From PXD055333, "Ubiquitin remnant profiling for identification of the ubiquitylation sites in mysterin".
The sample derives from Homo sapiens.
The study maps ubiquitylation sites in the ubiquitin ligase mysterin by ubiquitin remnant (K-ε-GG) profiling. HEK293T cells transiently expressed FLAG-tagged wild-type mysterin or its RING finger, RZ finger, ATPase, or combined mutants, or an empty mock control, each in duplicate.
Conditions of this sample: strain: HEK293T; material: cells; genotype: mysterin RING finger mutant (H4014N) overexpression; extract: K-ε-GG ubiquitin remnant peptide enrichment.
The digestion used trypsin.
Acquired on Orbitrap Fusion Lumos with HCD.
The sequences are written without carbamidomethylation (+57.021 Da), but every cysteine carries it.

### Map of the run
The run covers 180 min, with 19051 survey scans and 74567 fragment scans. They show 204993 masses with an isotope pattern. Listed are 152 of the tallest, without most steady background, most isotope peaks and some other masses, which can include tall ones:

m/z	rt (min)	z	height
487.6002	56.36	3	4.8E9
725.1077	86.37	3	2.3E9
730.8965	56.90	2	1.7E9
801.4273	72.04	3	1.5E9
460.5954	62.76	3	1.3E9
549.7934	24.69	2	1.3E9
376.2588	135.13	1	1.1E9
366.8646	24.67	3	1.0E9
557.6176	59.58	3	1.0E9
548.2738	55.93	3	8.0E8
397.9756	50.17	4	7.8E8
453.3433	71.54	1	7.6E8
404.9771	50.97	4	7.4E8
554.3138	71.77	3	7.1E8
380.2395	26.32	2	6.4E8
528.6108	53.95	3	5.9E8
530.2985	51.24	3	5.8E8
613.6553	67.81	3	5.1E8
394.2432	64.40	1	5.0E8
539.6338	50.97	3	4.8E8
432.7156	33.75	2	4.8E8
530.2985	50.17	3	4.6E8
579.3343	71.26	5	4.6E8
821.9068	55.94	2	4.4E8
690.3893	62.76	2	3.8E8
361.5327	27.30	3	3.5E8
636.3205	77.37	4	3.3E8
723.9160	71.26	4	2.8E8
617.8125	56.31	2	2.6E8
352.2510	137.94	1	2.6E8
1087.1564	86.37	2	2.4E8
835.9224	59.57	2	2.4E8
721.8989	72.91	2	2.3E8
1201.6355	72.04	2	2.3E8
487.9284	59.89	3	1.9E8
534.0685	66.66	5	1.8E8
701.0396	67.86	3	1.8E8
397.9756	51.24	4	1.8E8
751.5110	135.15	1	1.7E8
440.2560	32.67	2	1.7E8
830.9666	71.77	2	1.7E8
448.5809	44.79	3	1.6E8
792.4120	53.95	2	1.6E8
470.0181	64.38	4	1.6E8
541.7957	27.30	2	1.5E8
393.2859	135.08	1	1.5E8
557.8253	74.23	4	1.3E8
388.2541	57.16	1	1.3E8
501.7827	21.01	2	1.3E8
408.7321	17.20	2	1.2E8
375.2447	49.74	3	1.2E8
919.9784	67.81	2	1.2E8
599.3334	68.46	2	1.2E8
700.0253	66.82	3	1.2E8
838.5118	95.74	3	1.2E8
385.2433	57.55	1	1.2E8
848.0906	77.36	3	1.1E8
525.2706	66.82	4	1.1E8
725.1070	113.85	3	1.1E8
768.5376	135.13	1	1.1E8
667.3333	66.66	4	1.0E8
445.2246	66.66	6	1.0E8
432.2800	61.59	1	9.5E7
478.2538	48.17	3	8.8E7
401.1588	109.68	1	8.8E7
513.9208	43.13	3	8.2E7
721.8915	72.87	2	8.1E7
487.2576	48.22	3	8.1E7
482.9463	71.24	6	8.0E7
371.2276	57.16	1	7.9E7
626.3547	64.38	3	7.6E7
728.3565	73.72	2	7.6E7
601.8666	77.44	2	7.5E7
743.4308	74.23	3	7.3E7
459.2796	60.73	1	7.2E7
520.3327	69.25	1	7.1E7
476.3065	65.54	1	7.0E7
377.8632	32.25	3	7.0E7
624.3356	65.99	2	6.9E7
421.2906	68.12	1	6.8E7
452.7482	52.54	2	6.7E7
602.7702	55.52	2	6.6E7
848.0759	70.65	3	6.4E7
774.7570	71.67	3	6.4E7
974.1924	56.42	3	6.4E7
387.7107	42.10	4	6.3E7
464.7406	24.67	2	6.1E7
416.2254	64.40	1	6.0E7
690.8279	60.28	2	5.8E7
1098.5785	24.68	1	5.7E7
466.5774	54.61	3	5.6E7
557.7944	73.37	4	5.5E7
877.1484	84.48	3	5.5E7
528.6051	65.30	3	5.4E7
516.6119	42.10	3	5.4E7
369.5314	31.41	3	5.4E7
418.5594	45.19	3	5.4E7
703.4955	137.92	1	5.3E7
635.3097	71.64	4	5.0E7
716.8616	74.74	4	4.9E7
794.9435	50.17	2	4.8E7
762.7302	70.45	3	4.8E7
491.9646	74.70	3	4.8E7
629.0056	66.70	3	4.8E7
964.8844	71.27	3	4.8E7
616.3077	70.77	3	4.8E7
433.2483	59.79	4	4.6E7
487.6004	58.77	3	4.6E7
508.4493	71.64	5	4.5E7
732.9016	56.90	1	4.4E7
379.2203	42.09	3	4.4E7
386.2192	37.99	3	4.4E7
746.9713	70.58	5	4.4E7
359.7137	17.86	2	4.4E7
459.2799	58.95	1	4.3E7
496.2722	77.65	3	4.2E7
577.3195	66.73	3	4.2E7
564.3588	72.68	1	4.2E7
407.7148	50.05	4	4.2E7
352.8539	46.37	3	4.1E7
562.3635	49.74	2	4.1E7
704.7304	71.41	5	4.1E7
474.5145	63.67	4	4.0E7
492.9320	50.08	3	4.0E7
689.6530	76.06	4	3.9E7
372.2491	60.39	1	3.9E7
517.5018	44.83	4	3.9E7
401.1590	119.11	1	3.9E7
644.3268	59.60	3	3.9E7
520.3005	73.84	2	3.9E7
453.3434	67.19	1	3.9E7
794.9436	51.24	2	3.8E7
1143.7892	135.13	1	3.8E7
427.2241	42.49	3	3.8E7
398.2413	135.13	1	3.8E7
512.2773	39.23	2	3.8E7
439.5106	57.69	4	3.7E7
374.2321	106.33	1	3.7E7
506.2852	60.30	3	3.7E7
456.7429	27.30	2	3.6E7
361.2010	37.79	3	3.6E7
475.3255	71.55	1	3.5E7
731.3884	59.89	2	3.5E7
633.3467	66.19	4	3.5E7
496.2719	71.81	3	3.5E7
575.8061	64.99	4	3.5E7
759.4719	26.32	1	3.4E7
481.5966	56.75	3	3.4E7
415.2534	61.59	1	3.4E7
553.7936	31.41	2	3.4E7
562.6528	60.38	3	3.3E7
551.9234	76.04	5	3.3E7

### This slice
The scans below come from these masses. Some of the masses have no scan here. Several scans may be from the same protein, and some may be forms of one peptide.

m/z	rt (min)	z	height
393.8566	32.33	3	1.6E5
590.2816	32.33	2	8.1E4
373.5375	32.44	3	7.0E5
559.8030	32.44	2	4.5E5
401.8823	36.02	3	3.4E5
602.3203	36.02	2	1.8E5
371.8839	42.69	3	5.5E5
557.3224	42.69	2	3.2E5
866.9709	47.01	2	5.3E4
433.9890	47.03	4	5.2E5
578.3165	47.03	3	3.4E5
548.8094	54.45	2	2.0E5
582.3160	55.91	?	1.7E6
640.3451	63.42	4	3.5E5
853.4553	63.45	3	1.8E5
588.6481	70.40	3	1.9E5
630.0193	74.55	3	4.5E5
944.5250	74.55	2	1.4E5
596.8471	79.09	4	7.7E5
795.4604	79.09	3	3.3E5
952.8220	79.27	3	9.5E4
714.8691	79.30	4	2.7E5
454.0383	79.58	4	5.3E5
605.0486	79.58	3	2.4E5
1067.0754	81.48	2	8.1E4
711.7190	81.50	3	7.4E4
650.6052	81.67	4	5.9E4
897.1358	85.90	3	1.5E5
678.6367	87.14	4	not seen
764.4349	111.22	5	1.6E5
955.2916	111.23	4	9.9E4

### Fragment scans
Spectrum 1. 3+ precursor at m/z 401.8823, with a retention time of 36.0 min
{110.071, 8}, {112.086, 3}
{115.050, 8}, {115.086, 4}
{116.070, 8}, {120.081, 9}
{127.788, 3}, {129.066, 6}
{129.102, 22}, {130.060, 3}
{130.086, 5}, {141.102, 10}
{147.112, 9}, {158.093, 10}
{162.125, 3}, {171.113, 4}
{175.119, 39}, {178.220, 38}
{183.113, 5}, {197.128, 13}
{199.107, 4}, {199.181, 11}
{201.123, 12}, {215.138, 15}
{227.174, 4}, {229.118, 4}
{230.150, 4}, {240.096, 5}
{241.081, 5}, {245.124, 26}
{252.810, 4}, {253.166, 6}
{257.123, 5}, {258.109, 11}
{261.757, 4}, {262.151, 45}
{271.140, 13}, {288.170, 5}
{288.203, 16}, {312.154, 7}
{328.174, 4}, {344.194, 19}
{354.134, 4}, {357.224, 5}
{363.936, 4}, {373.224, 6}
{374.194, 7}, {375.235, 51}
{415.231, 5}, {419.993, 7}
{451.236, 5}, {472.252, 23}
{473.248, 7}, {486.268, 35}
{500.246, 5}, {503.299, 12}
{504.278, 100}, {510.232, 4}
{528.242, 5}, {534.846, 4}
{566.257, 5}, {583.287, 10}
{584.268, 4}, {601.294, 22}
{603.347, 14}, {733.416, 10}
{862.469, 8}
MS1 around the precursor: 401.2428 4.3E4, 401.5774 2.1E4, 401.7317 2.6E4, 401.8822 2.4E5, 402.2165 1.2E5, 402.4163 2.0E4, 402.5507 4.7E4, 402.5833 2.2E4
Peptide call: TK[GG]QEVEISR (confidence 99%)
Protein: Ubiquitin carboxyl-terminal hydrolase 10 (USP10, Q14694)
Peaks accounted for: {"112.09": "imm. R-NH3", "158.09": "y1-NH3", "175.12": "y1", "183.11": "internal IS-H2O", "201.12": "internal IS", "229.12": "internal EV", "240.10": "internal QE-H2O", "245.12": "y2-NH3", "258.11": "internal QE", "262.15": "y2", "344.19": "b2", "357.22": "y3-H2O", "375.24": "y3", "472.25": "b3", "486.27": "y4-H2O", "500.25": "internal K[GG]QE", "504.28": "y4", "583.29": "b4-H2O", "584.27": "b4-NH3", "601.29": "b4", "603.35": "y5"}

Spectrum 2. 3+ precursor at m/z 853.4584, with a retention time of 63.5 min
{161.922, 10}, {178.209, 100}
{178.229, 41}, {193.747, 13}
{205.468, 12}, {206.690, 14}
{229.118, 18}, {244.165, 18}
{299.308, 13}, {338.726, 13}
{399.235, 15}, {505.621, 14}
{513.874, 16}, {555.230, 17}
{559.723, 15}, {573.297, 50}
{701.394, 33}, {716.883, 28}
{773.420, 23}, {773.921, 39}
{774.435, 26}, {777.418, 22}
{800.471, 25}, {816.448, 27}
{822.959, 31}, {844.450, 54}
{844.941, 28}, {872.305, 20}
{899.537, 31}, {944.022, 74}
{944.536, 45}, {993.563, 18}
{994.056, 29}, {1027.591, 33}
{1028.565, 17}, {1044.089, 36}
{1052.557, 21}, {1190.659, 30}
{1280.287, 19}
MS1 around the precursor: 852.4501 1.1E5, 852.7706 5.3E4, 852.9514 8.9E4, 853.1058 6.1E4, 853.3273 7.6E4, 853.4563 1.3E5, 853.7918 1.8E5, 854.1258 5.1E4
Peptide call: IDDQTVK[GG]VINQYQVVKPTAER (confidence 99%)
Protein: Ubiquitin carboxyl-terminal hydrolase 10 (USP10, Q14694)
Peaks accounted for: {"229.12": "b2", "573.30": "y5", "701.39": "y6", "716.88": "y12++", "773.42": "y13++", "773.92": "y13++ M+1", "777.42": "y19+++", "800.47": "y7", "822.96": "y14++", "899.54": "y8", "944.02": "y15++", "993.56": "y16++", "1027.59": "y9", "1044.09": "y17++", "1190.66": "y10"}

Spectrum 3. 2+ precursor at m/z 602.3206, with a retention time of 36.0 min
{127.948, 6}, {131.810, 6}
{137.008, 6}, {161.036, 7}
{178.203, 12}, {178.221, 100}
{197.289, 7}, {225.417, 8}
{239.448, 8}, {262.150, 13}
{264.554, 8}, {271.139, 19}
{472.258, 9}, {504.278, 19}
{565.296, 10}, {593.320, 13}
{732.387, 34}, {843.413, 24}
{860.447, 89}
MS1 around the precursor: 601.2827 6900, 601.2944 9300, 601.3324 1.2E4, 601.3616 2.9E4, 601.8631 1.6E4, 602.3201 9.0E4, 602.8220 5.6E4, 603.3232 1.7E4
Peptide call: TK[GG]QEVEISR (confidence 99%)
Protein: Ubiquitin carboxyl-terminal hydrolase 10 (USP10, Q14694)
Peaks accounted for: {"262.15": "y2", "504.28": "y4", "593.32": "precursor-H2O++", "732.39": "y6", "843.41": "y7-NH3", "860.45": "y7"}

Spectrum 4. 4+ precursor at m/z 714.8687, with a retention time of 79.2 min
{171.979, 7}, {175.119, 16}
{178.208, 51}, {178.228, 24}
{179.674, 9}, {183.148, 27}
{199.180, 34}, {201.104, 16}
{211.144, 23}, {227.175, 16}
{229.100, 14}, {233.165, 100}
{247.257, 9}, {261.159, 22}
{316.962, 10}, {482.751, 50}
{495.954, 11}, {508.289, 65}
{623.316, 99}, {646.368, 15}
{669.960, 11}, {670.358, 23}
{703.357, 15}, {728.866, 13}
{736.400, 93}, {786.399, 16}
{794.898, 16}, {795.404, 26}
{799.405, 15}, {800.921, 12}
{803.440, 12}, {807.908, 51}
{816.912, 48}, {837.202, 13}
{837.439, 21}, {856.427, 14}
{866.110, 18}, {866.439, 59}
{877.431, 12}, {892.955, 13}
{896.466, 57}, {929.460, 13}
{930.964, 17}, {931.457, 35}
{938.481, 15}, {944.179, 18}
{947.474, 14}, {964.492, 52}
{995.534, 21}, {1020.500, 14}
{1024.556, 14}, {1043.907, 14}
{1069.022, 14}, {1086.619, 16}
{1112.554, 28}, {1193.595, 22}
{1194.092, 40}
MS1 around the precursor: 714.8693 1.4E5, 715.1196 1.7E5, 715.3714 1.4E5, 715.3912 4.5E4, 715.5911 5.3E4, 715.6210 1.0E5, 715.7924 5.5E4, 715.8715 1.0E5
Peptide call: FIPLYSK[GG]VQRPCTSTPMIDSFVR (confidence 90%)
Protein: Ubiquitin carboxyl-terminal hydrolase 10 (USP10, Q14694)
Peaks accounted for: {"175.12": "y1", "183.15": "internal IP-CO", "201.10": "internal PM-CO", "211.14": "internal IP", "229.10": "internal PM", "233.17": "a2", "261.16": "b2", "482.75": "y8++", "508.29": "y4", "623.32": "y5", "736.40": "y6", "866.11": "y21+++", "896.47": "b14++", "938.48": "b15-NH3++", "947.47": "y16++", "964.49": "y8", "995.53": "b16++", "1193.60": "y19++", "1194.09": "y19++ M+1"}

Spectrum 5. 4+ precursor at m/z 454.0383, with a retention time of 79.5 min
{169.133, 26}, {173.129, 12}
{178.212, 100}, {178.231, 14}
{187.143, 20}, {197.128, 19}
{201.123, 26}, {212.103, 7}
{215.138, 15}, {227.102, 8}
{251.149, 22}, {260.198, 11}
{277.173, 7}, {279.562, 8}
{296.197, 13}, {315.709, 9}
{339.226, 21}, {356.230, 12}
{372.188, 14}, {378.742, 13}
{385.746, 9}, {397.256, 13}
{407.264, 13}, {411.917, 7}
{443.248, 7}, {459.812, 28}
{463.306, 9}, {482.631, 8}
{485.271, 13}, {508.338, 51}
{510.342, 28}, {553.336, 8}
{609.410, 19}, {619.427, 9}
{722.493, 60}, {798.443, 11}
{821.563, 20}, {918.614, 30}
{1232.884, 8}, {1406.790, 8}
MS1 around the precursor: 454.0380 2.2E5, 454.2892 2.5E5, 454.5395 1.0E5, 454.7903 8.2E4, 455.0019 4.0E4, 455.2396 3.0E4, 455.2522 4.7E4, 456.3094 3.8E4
Peptide call: VTLEK[GG]LPPVLVLHLK (confidence 99%)
Protein: Ubiquitin carboxyl-terminal hydrolase 10 (USP10, Q14694)
Peaks accounted for: {"169.13": "internal PV-CO", "173.13": "a2", "187.14": "internal TL-CO", "197.13": "internal PV", "201.12": "b2", "215.14": "internal TL", "251.15": "internal LH", "260.20": "y2", "296.20": "b3-H2O", "339.23": "y9+++", "356.23": "internal K[GG]L", "372.19": "internal EK[GG]", "397.26": "y3", "407.26": "internal LPPV", "443.25": "b4", "459.81": "y8++", "463.31": "internal LVLH", "485.27": "internal LEK[GG]", "508.34": "y9++", "510.34": "y4", "609.41": "y5", "722.49": "y6", "821.56": "y7", "918.61": "y8"}

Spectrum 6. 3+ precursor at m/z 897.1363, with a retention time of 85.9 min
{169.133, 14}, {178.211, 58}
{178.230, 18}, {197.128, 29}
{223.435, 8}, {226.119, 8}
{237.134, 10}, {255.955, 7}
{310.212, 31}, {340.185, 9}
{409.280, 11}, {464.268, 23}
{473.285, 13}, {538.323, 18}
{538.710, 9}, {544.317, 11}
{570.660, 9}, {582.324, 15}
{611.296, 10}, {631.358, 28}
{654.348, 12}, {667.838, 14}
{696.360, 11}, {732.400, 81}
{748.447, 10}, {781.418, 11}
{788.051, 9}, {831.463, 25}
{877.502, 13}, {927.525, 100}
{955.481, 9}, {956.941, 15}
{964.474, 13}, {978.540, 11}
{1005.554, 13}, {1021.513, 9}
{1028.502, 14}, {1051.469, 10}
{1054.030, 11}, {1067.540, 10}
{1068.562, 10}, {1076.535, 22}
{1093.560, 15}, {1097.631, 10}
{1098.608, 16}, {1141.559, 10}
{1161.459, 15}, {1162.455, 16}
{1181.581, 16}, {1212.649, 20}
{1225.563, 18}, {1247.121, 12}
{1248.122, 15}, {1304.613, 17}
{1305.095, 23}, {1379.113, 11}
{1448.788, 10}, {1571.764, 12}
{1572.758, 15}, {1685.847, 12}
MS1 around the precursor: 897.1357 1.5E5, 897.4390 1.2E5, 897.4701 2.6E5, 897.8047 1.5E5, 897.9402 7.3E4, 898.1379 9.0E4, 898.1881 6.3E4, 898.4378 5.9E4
Peptide call: PVIVEPLEQLDDEDGLPEK[GG]LAQK (confidence 80%) or PVIVEPLEQLDDEDGLPEKLAQK[GG] (confidence 20%)
The peaks do not settle the modification site.
Protein: Splicing factor, proline- and glutamine-rich (SFPQ, P23246)
Peaks accounted for (top candidate): {"169.13": "a2", "197.13": "b2", "310.21": "b3", "340.19": "internal EPL", "409.28": "b4", "464.27": "y7++", "538.32": "b5", "582.32": "internal LPEK[GG]", "696.36": "internal PLEQLD", "748.45": "b7", "781.42": "internal PEK[GG]LAQ", "877.50": "b8", "927.53": "y7", "1005.55": "b9", "1067.54": "y18-H2O++", "1076.54": "y18++", "1097.63": "y9", "1181.58": "y20-H2O++", "1212.65": "y10", "1247.12": "y21++", "1571.76": "y13", "1572.76": "y13 M+1"}

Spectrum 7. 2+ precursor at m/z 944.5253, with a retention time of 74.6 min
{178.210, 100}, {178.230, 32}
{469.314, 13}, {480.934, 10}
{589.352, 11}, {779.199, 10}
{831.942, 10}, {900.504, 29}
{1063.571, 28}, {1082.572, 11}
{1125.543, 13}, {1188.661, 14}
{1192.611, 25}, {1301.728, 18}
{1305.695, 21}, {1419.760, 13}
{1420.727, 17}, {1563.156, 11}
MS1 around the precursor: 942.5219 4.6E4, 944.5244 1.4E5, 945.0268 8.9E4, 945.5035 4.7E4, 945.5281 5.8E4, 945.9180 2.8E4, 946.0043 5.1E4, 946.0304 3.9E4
Peptide call: LIK[GG]NIEYPVDLEISK (confidence 90%)
Protein: Ubiquitin carboxyl-terminal hydrolase 10 (USP10, Q14694)
Peaks accounted for: {"469.31": "b3", "589.35": "y5", "900.50": "y8", "1063.57": "y9", "1192.61": "y10", "1305.70": "y11"}

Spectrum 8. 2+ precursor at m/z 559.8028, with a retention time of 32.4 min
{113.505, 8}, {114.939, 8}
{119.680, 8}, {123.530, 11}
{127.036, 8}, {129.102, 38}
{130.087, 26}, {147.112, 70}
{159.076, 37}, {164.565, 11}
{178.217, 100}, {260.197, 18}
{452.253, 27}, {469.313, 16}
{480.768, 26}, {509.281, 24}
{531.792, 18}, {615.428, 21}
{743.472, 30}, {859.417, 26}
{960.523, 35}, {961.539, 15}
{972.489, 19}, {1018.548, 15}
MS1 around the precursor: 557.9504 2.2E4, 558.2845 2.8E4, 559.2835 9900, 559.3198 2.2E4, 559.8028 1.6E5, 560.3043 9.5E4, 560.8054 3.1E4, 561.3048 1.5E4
Peptide call: TGGCQK[GG]LIK (confidence 99%)
Protein: Ubiquitin carboxyl-terminal hydrolase 10 (USP10, Q14694)
Peaks accounted for: {"129.10": "y1-H2O", "130.09": "y1-NH3", "147.11": "y1", "159.08": "b2", "260.20": "y2", "452.25": "y6++", "469.31": "internal K[GG]LI", "480.77": "y7++", "509.28": "y8++", "615.43": "y4", "743.47": "y5", "859.42": "b7", "960.52": "y7", "972.49": "b8"}

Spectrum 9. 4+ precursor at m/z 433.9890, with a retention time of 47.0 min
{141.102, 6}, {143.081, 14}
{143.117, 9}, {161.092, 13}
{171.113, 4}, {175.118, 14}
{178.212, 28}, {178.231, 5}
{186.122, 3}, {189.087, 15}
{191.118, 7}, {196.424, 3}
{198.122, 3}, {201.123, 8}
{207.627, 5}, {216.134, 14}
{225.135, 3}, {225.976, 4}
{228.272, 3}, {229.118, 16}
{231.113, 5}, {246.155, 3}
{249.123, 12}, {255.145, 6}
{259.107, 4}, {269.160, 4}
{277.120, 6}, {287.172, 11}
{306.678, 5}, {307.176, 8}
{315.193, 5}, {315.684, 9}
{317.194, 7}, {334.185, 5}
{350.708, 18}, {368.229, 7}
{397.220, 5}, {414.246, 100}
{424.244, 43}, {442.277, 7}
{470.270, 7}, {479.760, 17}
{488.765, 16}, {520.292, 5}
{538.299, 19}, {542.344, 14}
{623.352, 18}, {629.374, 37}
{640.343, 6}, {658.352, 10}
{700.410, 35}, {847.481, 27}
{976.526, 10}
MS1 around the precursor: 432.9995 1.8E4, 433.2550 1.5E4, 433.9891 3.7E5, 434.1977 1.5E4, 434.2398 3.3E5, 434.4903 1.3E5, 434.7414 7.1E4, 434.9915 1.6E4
Peptide call: STGK[GG]GIVEFASKPAAR (confidence 99%)
Protein: Splicing factor, proline- and glutamine-rich (SFPQ, P23246)
Peaks accounted for: {"143.08": "internal AA", "143.12": "internal GI-CO", "161.09": "a2", "171.11": "internal GI", "175.12": "y1", "189.09": "b2", "198.12": "internal SK-H2O", "201.12": "internal VE-CO", "207.63": "y4++", "216.13": "internal SK", "229.12": "internal VE", "246.16": "y2", "249.12": "internal EF-CO", "259.11": "internal EF-H2O", "269.16": "internal ASK-H2O", "277.12": "internal EF", "287.17": "internal ASK", "306.68": "y6-NH3++", "315.19": "y6++", "317.19": "y3", "350.71": "y7++", "368.23": "internal KPAA", "397.22": "y4-NH3", "414.25": "y4", "424.24": "y8++", "470.27": "internal GK[GG]GI", "479.76": "y9-H2O++", "488.77": "y9++", "538.30": "y10++", "542.34": "y5", "623.35": "y12++", "629.37": "y6", "640.34": "b6-H2O", "658.35": "b6", "700.41": "y7", "847.48": "y8", "976.53": "y9"}

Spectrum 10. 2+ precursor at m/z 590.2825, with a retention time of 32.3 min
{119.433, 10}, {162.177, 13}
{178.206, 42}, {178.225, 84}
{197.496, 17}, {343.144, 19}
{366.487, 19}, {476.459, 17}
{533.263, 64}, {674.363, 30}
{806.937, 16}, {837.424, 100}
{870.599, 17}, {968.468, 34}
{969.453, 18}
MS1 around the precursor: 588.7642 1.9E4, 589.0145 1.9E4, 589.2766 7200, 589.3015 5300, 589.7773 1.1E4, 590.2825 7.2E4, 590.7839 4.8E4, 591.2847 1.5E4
Peptide call: NPMYQK[GG]ER (confidence 99%)
Protein: Splicing factor, proline- and glutamine-rich (SFPQ, P23246)
Peaks accounted for: {"343.14": "b3", "533.26": "y7++", "674.36": "y4", "837.42": "y5", "968.47": "y6"}

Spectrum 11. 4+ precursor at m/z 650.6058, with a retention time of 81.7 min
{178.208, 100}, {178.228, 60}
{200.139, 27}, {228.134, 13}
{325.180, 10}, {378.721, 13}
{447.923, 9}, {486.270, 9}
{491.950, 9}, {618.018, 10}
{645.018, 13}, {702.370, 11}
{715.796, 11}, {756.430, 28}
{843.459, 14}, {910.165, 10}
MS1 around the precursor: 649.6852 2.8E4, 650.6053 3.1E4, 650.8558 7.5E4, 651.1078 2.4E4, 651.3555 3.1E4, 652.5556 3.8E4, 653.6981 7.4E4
Peptide call: NIEYPVDLEISKELLSPGVK[GG]NK (confidence 50%) or NIEYPVDLEISKELLSPGVKNK[GG] (confidence 5%) or something unlisted (confidence 45%)
The peaks do not settle the modification site.
Protein: Ubiquitin carboxyl-terminal hydrolase 10 (USP10, Q14694), if the peptide is right
Peaks accounted for (top candidate): {"200.14": "a2", "228.13": "b2", "378.72": "y6++", "486.27": "y3-NH3", "756.43": "y6", "843.46": "y7"}

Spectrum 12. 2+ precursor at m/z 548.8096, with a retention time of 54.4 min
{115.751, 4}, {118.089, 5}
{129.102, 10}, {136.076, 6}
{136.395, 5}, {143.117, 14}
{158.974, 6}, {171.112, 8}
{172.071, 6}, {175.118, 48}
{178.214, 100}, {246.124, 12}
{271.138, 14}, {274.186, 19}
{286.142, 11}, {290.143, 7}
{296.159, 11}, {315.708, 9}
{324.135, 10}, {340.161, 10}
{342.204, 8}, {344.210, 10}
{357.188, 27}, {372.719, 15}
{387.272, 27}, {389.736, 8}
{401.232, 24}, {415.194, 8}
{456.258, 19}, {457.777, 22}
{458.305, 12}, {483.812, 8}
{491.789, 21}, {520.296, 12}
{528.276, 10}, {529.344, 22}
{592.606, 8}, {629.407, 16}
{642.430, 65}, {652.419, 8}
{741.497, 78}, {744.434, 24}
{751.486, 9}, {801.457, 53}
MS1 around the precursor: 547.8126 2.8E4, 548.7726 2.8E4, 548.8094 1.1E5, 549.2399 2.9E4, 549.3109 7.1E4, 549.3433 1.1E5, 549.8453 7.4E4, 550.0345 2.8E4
Peptide call: [Gln->pyro-Glu]-QALGDK[GG]IVR (confidence 99%)
Protein: Ubiquitin carboxyl-terminal hydrolase 10 (USP10, Q14694)
Peaks accounted for: {"175.12": "y1", "274.19": "y2", "286.14": "internal LGD", "296.16": "b3", "372.72": "y5++", "387.27": "y3", "401.23": "y6++", "415.19": "internal GDK[GG]", "457.78": "y7++", "528.28": "internal LGDK[GG]", "629.41": "y4", "744.43": "y5", "801.46": "y6"}

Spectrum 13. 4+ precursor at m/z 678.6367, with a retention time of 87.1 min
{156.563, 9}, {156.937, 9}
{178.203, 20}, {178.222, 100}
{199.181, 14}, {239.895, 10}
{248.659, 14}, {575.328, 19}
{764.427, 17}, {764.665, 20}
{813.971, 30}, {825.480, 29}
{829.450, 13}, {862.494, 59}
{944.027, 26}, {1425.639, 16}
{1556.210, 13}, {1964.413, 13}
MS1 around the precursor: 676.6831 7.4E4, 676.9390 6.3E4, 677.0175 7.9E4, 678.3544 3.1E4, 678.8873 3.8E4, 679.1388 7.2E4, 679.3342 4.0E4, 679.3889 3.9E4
Peptide call: LIK[GG]NIEYPVDLEISKELLSPGVK (confidence 60%) or something unlisted (confidence 40%)
Protein: Ubiquitin carboxyl-terminal hydrolase 10 (USP10, Q14694), if the peptide is right
Peaks accounted for: {"199.18": "a2", "575.33": "y16+++", "764.43": "y14++", "813.97": "y15++", "825.48": "b6", "862.49": "y16++", "944.03": "y17++"}

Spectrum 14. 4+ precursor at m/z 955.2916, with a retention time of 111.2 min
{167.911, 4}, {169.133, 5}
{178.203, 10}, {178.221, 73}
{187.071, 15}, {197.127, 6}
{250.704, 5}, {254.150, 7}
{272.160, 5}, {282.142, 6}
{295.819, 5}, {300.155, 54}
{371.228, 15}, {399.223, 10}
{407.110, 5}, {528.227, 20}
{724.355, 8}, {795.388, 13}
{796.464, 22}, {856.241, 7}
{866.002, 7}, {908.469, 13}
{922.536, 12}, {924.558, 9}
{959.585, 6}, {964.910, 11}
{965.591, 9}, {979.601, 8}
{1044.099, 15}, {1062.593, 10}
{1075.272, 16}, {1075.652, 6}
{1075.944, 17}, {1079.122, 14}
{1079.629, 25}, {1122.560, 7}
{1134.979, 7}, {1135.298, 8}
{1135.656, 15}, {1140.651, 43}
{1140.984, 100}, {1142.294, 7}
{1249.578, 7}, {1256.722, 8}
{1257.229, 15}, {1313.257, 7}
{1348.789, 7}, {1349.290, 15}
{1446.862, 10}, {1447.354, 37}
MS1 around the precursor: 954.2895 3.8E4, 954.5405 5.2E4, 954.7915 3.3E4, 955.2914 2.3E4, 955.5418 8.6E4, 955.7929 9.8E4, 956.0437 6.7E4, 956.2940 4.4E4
Peptide call: EGLVPVSEDPVAIK[GG]IAELLENVTLIHKPVSLQPR (confidence 90%)
Protein: Ubiquitin carboxyl-terminal hydrolase 10 (USP10, Q14694)
Peaks accounted for: {"187.07": "b2", "272.16": "a3", "282.14": "b3-H2O", "300.16": "b3", "371.23": "a4", "399.22": "b4", "528.23": "internal PVSED", "796.46": "y7", "866.00": "y15++", "922.54": "y16++", "924.56": "y8", "964.91": "y25+++", "1075.27": "y28+++", "1079.12": "y19++", "1079.63": "y19++ M+1", "1122.56": "b11", "1135.66": "y20++", "1140.65": "y30+++", "1140.98": "y30+++ M+1", "1256.72": "y21++", "1257.23": "y21++ M+1", "1313.26": "y22++", "1348.79": "y23++", "1349.29": "y23++ M+1", "1446.86": "y25++"}

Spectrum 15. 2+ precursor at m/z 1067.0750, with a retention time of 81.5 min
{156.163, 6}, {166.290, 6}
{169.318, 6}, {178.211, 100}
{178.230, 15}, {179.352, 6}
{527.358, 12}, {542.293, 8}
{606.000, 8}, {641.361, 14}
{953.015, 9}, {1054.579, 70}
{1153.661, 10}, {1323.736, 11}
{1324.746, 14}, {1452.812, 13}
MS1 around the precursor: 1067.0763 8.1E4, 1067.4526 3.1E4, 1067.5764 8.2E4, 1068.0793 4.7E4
Peptide call: [Gln->pyro-Glu]-QVEVK[GG]EGLVPVSEDPVAIK (confidence 90%)
Protein: Ubiquitin carboxyl-terminal hydrolase 10 (USP10, Q14694)
Peaks accounted for: {"527.36": "y5", "542.29": "internal K[GG]EGL", "953.02": "y17-H2O++", "1054.58": "y10", "1153.66": "y11", "1323.74": "y13", "1324.75": "y13 M+1", "1452.81": "y14"}

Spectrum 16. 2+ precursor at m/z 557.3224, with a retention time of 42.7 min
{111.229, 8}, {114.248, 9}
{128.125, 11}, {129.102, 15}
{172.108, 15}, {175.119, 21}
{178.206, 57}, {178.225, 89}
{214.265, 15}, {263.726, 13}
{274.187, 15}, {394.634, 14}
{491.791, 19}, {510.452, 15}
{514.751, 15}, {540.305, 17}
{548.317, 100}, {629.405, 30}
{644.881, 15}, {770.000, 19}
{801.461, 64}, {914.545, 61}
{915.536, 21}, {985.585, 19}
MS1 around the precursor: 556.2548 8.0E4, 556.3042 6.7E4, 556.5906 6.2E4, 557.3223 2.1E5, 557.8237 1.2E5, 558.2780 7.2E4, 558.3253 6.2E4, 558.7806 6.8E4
Relative to scan 12, this peptide measures about 17.03 Da heavier. The peaks in common include scan 12's y1, y2, y4 and y6.
Peptide call: QALGDK[GG]IVR (confidence 99%)
Protein: Ubiquitin carboxyl-terminal hydrolase 10 (USP10, Q14694)
Peaks accounted for: {"172.11": "a2", "175.12": "y1", "274.19": "y2", "548.32": "precursor-H2O++", "629.41": "y4", "801.46": "y6", "914.55": "y7", "985.59": "y8"}

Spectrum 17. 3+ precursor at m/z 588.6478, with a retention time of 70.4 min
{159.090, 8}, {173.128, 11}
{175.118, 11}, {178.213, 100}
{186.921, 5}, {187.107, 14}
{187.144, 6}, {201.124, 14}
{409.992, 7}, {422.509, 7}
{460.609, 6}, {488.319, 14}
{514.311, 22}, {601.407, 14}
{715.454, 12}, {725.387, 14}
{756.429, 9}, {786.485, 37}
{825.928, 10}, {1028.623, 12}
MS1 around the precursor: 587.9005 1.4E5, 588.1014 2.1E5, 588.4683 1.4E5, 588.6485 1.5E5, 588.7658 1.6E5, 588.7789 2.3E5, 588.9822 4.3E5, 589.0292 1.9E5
Peptide call: ISDSEGFK[GG]ANLSLLR (confidence 99%)
Protein: Splicing factor, proline- and glutamine-rich (SFPQ, P23246)
Peaks accounted for: {"173.13": "a2", "175.12": "y1", "201.12": "b2", "488.32": "y4", "601.41": "y5", "715.45": "y6", "786.49": "y7", "825.93": "y14++", "1028.62": "y8"}

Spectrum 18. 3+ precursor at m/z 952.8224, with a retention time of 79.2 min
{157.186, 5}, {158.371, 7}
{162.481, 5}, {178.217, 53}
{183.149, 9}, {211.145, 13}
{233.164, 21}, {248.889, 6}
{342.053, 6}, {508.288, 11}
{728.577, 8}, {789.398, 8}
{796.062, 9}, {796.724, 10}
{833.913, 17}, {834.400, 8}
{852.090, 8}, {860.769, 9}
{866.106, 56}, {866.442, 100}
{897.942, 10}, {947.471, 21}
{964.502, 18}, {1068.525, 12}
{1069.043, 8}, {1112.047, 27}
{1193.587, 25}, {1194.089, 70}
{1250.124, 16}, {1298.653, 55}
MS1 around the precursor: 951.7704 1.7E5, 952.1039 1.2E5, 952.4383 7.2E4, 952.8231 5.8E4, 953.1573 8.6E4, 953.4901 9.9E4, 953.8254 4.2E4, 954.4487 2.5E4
Same neutral mass as scan 4, in a different charge state and at about the same time. Recurring here: that scan's y4, y8, y16++, y19++ and y21+++.
Peptide call: FIPLYSK[GG]VQRPCTSTPMIDSFVR (confidence 90%)
Protein: Ubiquitin carboxyl-terminal hydrolase 10 (USP10, Q14694)
Peaks accounted for: {"233.16": "a2", "508.29": "y4", "833.91": "y14++", "866.11": "y21+++", "866.44": "y21+++ M+1", "897.94": "y15++", "947.47": "y16++", "964.50": "y8", "1068.53": "y17++", "1112.05": "y18++", "1193.59": "y19++", "1194.09": "y19++ M+1", "1250.12": "y20++", "1298.65": "y21++"}

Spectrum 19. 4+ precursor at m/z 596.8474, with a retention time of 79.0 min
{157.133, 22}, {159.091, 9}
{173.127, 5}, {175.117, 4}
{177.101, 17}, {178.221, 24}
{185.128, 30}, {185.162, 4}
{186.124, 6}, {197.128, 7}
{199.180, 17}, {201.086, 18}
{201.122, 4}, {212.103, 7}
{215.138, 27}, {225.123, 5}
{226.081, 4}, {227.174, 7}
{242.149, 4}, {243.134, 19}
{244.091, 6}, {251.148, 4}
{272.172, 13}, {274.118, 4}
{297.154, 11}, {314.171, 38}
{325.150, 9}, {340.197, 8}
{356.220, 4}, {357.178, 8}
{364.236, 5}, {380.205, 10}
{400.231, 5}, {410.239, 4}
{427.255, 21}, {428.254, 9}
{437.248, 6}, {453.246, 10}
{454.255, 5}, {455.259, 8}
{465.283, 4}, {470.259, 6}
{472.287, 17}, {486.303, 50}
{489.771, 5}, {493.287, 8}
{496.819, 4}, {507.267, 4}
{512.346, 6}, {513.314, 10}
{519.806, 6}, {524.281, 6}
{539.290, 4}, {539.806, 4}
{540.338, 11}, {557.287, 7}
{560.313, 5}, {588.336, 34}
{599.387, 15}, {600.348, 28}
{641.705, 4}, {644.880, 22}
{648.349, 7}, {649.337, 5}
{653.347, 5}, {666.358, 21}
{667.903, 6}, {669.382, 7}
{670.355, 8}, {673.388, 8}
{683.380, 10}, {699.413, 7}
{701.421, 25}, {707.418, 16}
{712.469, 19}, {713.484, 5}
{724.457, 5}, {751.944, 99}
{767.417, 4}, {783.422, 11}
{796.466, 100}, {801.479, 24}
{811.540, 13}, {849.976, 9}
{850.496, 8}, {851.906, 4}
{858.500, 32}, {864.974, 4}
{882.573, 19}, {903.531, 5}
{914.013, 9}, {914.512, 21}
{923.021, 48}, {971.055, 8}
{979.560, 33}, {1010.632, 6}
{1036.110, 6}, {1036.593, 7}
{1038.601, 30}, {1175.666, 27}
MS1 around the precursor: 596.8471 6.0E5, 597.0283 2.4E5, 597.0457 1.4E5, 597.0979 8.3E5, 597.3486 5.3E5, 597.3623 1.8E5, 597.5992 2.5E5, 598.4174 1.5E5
Peptide call: IAELLENVTLIHK[GG]PVSLQPR (confidence 99%)
Protein: Ubiquitin carboxyl-terminal hydrolase 10 (USP10, Q14694)
Peaks accounted for: {"157.13": "a2", "173.13": "internal VT-CO", "175.12": "y1", "185.13": "b2", "197.13": "internal PV", "199.18": "internal LL-CO", "201.09": "internal AE", "201.12": "internal VT", "215.14": "internal TL", "225.12": "internal EL-H2O", "226.08": "internal EN-H2O", "227.17": "internal LL", "242.15": "internal LQ", "243.13": "internal EL", "244.09": "internal EN", "272.17": "y2", "314.17": "b3", "340.20": "internal K[GG]P", "356.22": "internal ELL", "357.18": "internal LEN", "364.24": "internal LIH", "380.21": "internal HK[GG]", "400.23": "y3", "427.26": "b4", "428.25": "internal NVTL", "465.28": "internal TLIH", "470.26": "internal LLEN", "493.29": "internal IHK[GG]", "512.35": "a5", "513.31": "y4", "519.81": "y8++", "540.34": "b5", "588.34": "y9++", "600.35": "y5", "644.88": "y10++", "669.38": "b6", "699.41": "y6", "701.42": "y11++", "751.94": "y12++", "783.42": "b7", "796.47": "y7", "801.48": "y13++", "858.50": "y14++", "914.01": "y15-H2O++", "914.51": "y15-NH3++", "923.02": "y15++", "971.06": "y16-NH3++", "979.56": "y16++", "1036.11": "y17++", "1038.60": "y8", "1175.67": "y9"}

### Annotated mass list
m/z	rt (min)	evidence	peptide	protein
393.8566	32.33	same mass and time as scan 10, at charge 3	NPMYQK[GG]ER	SFPQ
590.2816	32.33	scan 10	NPMYQK[GG]ER	SFPQ
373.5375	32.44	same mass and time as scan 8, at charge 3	TGGCQK[GG]LIK	USP10
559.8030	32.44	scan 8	TGGCQK[GG]LIK	USP10
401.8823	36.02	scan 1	TK[GG]QEVEISR	USP10
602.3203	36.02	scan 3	TK[GG]QEVEISR	USP10
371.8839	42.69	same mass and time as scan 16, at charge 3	QALGDK[GG]IVR	USP10
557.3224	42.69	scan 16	QALGDK[GG]IVR	USP10
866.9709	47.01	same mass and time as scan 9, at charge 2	STGK[GG]GIVEFASKPAAR	SFPQ
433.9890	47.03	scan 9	STGK[GG]GIVEFASKPAAR	SFPQ
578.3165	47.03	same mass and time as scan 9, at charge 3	STGK[GG]GIVEFASKPAAR	SFPQ
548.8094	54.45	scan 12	[Gln->pyro-Glu]-QALGDK[GG]IVR	USP10
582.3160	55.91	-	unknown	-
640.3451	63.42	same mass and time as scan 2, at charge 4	IDDQTVK[GG]VINQYQVVKPTAER	USP10
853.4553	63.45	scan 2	IDDQTVK[GG]VINQYQVVKPTAER	USP10
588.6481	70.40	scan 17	ISDSEGFK[GG]ANLSLLR	SFPQ
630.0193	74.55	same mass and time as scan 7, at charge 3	LIK[GG]NIEYPVDLEISK	USP10
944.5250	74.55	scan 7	LIK[GG]NIEYPVDLEISK	USP10
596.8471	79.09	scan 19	IAELLENVTLIHK[GG]PVSLQPR	USP10
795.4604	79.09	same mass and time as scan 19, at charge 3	IAELLENVTLIHK[GG]PVSLQPR	USP10
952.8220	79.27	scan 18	FIPLYSK[GG]VQRPCTSTPMIDSFVR	USP10
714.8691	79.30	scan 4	FIPLYSK[GG]VQRPCTSTPMIDSFVR	USP10
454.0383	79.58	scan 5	VTLEK[GG]LPPVLVLHLK	USP10
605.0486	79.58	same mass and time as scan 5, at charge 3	VTLEK[GG]LPPVLVLHLK	USP10
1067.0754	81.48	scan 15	[Gln->pyro-Glu]-QVEVK[GG]EGLVPVSEDPVAIK	USP10
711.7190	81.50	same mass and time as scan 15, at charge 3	[Gln->pyro-Glu]-QVEVK[GG]EGLVPVSEDPVAIK	USP10
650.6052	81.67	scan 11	NIEYPVDLEISKELLSPGVK[GG]NK (uncertain)	USP10, if the peptide is right
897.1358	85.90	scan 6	PVIVEPLEQLDDEDGLPEK[GG]LAQK (site uncertain)	SFPQ
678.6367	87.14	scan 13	LIK[GG]NIEYPVDLEISKELLSPGVK (uncertain)	USP10, if the peptide is right
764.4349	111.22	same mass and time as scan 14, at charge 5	EGLVPVSEDPVAIK[GG]IAELLENVTLIHKPVSLQPR	USP10
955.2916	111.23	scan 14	EGLVPVSEDPVAIK[GG]IAELLENVTLIHKPVSLQPR	USP10

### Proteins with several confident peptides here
- Scans 1, 2, 3, 4, 5, 7, 8, 12, 14, 15, 16, 18 and 19: 10 peptides of Ubiquitin carboxyl-terminal hydrolase 10 (USP10, Q14694). These scans cover residues 377-415, 445-467, 483-491, 663-671, 673-687, 694-714 and 765-785 of its 798 residues. Scans 11 and 13 may belong here too.
- Scans 6, 9, 10 and 17: 4 peptides of Splicing factor, proline- and glutamine-rich (SFPQ, P23246). These scans cover residues 272-286, 410-425 and 444-474 of its 707 residues.